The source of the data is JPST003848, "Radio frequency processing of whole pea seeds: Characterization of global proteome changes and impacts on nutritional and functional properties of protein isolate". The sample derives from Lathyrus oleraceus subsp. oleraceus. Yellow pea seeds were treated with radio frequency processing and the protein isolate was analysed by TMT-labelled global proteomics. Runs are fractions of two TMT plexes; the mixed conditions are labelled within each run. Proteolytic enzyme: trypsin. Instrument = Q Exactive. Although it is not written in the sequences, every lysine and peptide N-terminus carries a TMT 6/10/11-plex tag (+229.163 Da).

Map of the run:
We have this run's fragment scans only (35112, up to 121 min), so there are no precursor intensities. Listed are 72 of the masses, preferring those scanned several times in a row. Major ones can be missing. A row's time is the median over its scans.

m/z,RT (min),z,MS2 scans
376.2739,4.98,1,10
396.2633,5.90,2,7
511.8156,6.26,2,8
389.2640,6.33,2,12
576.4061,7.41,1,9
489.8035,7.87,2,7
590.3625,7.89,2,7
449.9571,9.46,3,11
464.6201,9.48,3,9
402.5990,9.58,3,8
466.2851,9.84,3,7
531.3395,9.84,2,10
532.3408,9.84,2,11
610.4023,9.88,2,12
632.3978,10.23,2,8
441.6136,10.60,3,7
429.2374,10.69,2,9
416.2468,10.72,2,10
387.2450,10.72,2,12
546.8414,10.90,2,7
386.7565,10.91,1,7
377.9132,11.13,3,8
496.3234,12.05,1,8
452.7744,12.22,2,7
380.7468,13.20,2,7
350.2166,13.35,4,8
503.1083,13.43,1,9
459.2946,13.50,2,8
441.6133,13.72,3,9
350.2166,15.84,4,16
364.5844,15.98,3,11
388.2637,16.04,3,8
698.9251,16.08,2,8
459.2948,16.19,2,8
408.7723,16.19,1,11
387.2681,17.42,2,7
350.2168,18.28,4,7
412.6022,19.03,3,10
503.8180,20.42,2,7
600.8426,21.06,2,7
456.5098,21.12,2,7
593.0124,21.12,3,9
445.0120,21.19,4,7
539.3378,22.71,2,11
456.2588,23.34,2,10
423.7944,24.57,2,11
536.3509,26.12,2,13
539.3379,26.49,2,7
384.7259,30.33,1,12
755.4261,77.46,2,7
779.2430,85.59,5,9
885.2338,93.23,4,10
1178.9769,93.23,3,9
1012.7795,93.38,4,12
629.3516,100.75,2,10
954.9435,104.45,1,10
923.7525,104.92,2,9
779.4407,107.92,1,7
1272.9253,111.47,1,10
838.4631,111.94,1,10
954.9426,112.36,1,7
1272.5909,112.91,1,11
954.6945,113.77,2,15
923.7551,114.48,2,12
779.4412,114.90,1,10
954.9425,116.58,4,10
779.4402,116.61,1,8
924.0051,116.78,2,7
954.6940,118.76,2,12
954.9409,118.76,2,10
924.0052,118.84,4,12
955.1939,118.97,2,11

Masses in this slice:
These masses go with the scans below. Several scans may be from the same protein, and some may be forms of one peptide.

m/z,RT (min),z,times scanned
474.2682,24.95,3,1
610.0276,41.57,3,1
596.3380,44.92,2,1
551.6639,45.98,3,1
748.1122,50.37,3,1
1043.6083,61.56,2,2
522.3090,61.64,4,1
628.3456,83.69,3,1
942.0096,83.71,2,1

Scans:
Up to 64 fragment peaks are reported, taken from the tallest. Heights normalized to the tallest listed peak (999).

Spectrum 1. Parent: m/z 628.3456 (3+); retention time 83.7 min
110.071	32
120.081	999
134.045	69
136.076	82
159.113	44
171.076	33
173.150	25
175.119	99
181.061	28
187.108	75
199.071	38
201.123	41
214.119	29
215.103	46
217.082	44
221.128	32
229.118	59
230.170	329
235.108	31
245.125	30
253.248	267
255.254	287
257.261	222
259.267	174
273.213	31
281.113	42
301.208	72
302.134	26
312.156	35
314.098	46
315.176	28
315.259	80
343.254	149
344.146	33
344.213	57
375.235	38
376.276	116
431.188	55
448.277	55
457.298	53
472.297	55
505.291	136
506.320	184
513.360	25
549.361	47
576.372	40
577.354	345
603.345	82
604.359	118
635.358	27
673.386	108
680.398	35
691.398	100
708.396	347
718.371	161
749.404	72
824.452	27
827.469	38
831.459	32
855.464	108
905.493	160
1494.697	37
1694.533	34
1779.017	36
What each peak is:
175.119 y1+
375.235 y3+
603.345 y5+
718.371 y6+
831.459 y7+
301.208 b1+
448.277 b2+
505.291 b3+
691.398 b5+
905.493 b7+
245.125 y2-NH3+
673.386 b5-H2O+
273.213 a1+
302.134 int. SVD
344.146 int. DVE
120.081 imm(F)
230.170 tag ion
Rank 1: AFGVSVDFIDVELSR (very strong)
From: 26S proteasome regulatory subunit RPN7 (KIW84_041995, A0A9D4XE58)

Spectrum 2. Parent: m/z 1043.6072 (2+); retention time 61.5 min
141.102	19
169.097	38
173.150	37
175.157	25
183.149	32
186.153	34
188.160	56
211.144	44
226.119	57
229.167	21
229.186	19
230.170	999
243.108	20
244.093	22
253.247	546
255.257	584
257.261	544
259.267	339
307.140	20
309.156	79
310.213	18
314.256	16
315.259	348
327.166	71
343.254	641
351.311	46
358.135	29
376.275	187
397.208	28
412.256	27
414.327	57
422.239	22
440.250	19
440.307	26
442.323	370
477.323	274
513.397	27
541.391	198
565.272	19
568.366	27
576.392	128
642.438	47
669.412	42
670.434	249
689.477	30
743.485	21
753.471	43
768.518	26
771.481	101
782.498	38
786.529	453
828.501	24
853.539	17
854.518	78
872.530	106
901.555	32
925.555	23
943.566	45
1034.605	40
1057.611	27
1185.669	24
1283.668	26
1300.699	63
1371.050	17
What each peak is:
376.275 y1+
477.323 y2+
576.392 y3+
689.477 y4+
786.529 y5+
901.555 y6+
343.254 b1+
442.323 b2+
541.391 b3+
670.434 b4+
771.481 b5+
872.530 b6+
943.566 b7+
1057.611 b8+
1185.669 b9+
1300.699 b10+
768.518 y5-H2O+
753.471 b5-H2O+
854.518 b6-H2O+
925.555 b7-H2O+
1283.668 b10-NH3+
315.259 a1+
414.327 a2+
513.397 a3+
642.438 a4+
743.485 a5+
1034.605 precursor-H2O++
183.149 int. PL-CO
211.144 int. PL
243.108 int. NQ
244.093 int. QD
310.213 int. PLV
358.135 int. NQD
230.170 tag ion
Rank 1: LVVETTANQDPLVTK (strong)
From: Superoxide dismutase (KIW84_052142, A0A9D5AH16)

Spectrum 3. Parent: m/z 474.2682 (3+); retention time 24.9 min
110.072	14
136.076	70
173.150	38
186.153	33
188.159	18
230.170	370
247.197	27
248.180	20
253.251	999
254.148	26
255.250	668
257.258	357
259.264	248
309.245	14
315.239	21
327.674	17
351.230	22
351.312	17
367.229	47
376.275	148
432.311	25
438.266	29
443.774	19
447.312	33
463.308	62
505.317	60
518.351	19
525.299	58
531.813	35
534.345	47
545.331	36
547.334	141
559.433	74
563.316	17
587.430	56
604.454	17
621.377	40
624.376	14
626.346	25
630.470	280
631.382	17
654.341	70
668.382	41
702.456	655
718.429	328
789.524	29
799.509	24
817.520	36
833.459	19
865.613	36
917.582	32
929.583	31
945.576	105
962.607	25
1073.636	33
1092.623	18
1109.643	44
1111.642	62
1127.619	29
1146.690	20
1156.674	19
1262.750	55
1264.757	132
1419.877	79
What each peak is:
376.275 y1+
505.317 y2+
668.382 y3+
367.229 b1+
438.266 b2+
525.299 b3+
654.341 b4+
327.674 b4++
254.148 b3-H2O++
626.346 a4+
110.072 imm(H)
136.076 imm(Y)
230.170 tag ion
Rank 1: HASEVYEK (strong)
From: Superoxide dismutase (KIW84_052142, A0A9D5AH16)
Likely interfering peptide: KDPSASK, 3+, precursor 473.96. Ions: y2+ 463.308, y3+ 534.345, y4+ 621.377, b2+ 702.456, y5+ 718.429, b3+ 799.509, y6+ 833.459

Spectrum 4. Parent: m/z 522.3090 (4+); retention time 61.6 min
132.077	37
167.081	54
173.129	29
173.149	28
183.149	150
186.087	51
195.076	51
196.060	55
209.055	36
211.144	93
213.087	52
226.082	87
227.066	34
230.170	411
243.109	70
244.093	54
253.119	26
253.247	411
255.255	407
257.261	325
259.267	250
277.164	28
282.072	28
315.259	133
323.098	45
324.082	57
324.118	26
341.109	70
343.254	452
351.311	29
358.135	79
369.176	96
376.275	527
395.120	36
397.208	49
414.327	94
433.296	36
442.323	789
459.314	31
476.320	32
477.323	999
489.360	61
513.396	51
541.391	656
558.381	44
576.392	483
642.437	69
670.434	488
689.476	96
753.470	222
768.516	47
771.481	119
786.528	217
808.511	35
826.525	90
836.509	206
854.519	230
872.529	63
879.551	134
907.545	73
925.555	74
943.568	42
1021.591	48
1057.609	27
The same neutral mass as scan 2, at another charge and at about the same time. Recurring here: that scan's b6+, b7+, b8+, y1+, y2+, y3+, y4+ and y5+.
What each peak is:
376.275 y1+
477.323 y2+
576.392 y3+
689.476 y4+
786.528 y5+
343.254 b1+
442.323 b2+
541.391 b3+
670.434 b4+
771.481 b5+
872.529 b6+
943.568 b7+
1057.609 b8+
459.314 y2-H2O+
558.381 y3-H2O+
768.516 y5-H2O+
753.470 b5-H2O+
854.519 b6-H2O+
925.555 b7-H2O+
315.259 a1+
414.327 a2+
513.396 a3+
642.437 a4+
183.149 int. PL-CO
186.087 int. AN
211.144 int. PL
213.087 int. DP
243.109 int. NQ
244.093 int. QD
358.135 int. NQD
230.170 tag ion
Rank 1: LVVETTANQDPLVTK (very strong)
From: Superoxide dismutase (KIW84_052142, A0A9D5AH16)

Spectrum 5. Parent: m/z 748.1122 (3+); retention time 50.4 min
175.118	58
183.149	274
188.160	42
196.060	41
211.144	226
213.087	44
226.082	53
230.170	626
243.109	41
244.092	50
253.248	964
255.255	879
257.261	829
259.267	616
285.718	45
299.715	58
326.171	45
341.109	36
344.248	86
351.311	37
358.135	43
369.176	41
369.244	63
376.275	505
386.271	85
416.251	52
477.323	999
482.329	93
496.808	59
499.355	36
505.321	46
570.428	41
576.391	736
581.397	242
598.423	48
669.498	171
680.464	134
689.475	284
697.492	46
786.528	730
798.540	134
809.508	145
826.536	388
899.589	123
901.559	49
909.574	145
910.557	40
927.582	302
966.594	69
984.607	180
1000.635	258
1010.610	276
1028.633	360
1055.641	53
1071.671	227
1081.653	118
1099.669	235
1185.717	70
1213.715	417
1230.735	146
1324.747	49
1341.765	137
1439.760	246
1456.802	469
Against scan 4, the neutral mass is about 156.11 Da heavier. Recurring here: scan 4's y1+, y2+, y3+, y4+ and y5+. Shifted by that mass: that scan's b1+ to 499.355 (b2+ here), b2+ to 598.423 (b3+ here), b3+ to 697.492 (b4+ here), b4+ to 826.536 (b5+ here), b5+ to 927.582 (b6+ here).
What each peak is:
376.275 y1+
477.323 y2+
576.391 y3+
689.475 y4+
786.528 y5+
901.559 y6+
386.271 b1+
499.355 b2+
598.423 b3+
299.715 b3++
697.492 b4+
826.536 b5+
927.582 b6+
1028.633 b7+
1099.669 b8+
1213.715 b9+
1341.765 b10+
1456.802 b11+
482.329 b2-NH3+
581.397 b3-NH3+
680.464 b4-NH3+
809.508 b5-NH3+
909.574 b6-H2O+
910.557 b6-NH3+
1010.610 b7-H2O+
1081.653 b8-H2O+
1324.747 b10-NH3+
1439.760 b11-NH3+
570.428 a3+
669.498 a4+
798.540 a5+
899.589 a6+
1000.635 a7+
1071.671 a8+
1185.717 a9+
183.149 int. PL-CO
211.144 int. PL
213.087 int. DP
243.109 int. NQ
244.092 int. QD
326.171 int. DPL
358.135 int. NQD
230.170 tag ion
Rank 1: RLVVETTANQDPLVTK (very strong)
From: Superoxide dismutase (KIW84_052142, A0A9D5AH16)

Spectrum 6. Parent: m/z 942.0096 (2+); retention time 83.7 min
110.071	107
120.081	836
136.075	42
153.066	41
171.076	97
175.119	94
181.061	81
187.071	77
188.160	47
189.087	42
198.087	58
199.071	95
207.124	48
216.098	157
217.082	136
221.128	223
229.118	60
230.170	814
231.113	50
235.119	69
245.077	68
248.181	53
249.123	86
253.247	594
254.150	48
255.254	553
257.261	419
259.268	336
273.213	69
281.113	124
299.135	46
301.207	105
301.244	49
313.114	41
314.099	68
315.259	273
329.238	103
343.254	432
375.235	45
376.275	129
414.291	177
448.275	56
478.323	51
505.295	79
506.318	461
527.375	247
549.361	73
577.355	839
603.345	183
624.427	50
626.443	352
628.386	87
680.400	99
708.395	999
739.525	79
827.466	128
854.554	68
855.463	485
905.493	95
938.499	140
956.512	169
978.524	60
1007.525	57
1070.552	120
The same neutral mass as scan 1, in a different charge state and at about the same time. The peaks in common include that scan's b1+, b2+, b3+, b7+, y1+, y3+ and y5+.
What each peak is:
175.119 y1+
375.235 y3+
603.345 y5+
978.524 y8+
301.207 b1+
448.275 b2+
505.295 b3+
905.493 b7+
273.213 a1+
120.081 imm(F)
230.170 tag ion
Rank 1: AFGVSVDFIDVELSR (strong)
From: 26S proteasome regulatory subunit RPN7 (KIW84_041995, A0A9D4XE58)

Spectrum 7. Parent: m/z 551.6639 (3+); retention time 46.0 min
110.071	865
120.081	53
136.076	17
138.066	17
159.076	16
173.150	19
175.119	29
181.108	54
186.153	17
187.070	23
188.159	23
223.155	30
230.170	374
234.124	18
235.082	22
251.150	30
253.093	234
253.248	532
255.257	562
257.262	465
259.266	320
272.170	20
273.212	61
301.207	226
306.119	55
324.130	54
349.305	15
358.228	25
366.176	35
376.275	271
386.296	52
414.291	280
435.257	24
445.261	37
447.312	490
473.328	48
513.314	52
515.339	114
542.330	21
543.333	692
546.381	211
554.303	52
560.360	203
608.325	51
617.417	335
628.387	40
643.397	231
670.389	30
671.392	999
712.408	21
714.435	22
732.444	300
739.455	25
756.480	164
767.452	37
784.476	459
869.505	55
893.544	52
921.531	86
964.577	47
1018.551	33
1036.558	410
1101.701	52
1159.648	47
What each peak is:
376.275 y1+
447.312 y2+
546.381 y3+
617.417 y4+
732.444 y5+
869.505 y6+
435.257 y6++
301.207 b1+
414.291 b2+
543.333 b3+
671.392 b4+
784.476 b5+
921.531 b6+
1036.558 b7+
554.303 b8++
714.435 y5-H2O+
964.577 y7-H2O+
767.452 b5-NH3+
1018.551 b7-H2O+
273.212 a1+
386.296 a2+
515.339 a3+
643.397 a4+
756.480 a5+
893.544 a6+
159.076 int. DA-CO
187.070 int. DA
223.155 int. LH-CO
251.150 int. LH
253.093 int. HD
324.130 int. HDA
366.176 int. LHD
110.071 imm(H)
230.170 tag ion
Rank 1: ALEQLHDAVAK (very strong)
From: Superoxide dismutase (KIW84_052142, A0A9D5AH16)

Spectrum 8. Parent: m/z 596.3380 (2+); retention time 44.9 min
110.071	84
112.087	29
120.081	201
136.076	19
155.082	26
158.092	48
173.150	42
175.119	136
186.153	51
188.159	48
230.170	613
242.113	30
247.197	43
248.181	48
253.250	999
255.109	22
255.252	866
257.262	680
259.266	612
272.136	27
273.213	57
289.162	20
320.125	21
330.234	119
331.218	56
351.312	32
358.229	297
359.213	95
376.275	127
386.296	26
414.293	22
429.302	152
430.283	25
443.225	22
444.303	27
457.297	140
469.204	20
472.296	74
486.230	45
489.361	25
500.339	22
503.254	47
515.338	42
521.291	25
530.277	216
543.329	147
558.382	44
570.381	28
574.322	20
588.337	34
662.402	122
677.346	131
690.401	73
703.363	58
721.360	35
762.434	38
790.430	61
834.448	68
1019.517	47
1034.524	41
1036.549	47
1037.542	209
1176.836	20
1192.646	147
What each peak is:
175.119 y1+
289.162 y2+
662.402 y5+
834.448 y7+
358.229 b1+
530.277 b3+
677.346 b4+
790.430 b5+
158.092 y1-NH3+
272.136 y2-NH3+
330.234 a1+
762.434 a5+
112.087 imm(R-NH3)
120.081 imm(F)
230.170 tag ion
Rank 1: QGDFLLNR (very strong)
From: 26S proteasome regulatory subunit RPN7 (KIW84_041995, A0A9D4XE58)

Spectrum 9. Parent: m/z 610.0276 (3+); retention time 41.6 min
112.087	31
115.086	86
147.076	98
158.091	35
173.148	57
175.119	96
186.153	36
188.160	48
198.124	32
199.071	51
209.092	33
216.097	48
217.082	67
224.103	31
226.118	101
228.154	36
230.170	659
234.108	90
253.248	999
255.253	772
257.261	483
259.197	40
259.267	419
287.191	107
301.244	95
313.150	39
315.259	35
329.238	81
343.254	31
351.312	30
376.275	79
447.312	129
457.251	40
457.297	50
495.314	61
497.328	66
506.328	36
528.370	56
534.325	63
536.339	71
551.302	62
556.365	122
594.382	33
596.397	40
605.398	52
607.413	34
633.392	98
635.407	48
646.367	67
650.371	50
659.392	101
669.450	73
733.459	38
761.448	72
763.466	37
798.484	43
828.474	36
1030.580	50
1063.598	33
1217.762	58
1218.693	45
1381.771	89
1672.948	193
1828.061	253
What each peak is:
376.275 y1+
447.312 y2+
659.392 y4+
1030.580 y7+
329.238 b1+
457.297 b3+
556.365 b4+
669.450 b5+
798.484 b6+
1381.771 b11+
301.244 a1+
528.370 a4+
1828.061 precursor+
112.087 imm(R-NH3)
230.170 tag ion
Rank 1: VAGVLETNRPDAK (strong)
From: 26S proteasome regulatory subunit RPN7 (KIW84_041995, A0A9D4XE58)

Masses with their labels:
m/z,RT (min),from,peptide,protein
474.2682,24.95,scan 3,HASEVYEK,Superoxide dismutase (A0A9D5AH16)
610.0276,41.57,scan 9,VAGVLETNRPDAK,26S proteasome regulatory subunit RPN7 (A0A9D4XE58)
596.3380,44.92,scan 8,QGDFLLNR,26S proteasome regulatory subunit RPN7 (A0A9D4XE58)
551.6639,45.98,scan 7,ALEQLHDAVAK,Superoxide dismutase (A0A9D5AH16)
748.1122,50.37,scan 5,RLVVETTANQDPLVTK,Superoxide dismutase (A0A9D5AH16)
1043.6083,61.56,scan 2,LVVETTANQDPLVTK,Superoxide dismutase (A0A9D5AH16)
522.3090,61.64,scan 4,LVVETTANQDPLVTK,Superoxide dismutase (A0A9D5AH16)
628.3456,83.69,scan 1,AFGVSVDFIDVELSR,26S proteasome regulatory subunit RPN7 (A0A9D4XE58)
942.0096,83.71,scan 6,AFGVSVDFIDVELSR,26S proteasome regulatory subunit RPN7 (A0A9D4XE58)

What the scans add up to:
- Scans 1, 6, 8 and 9: 3 peptides of 26S proteasome regulatory subunit RPN7 (KIW84_041995, A0A9D4XE58). These scans cover residues 321-335, 349-361 and 371-378 of its 388 residues.
- Scans 2, 3, 4, 5 and 7: 4 peptides of Superoxide dismutase (KIW84_052142, A0A9D5AH16). These scans cover residues 82-92, 178-193 and 233-240 of its 243 residues.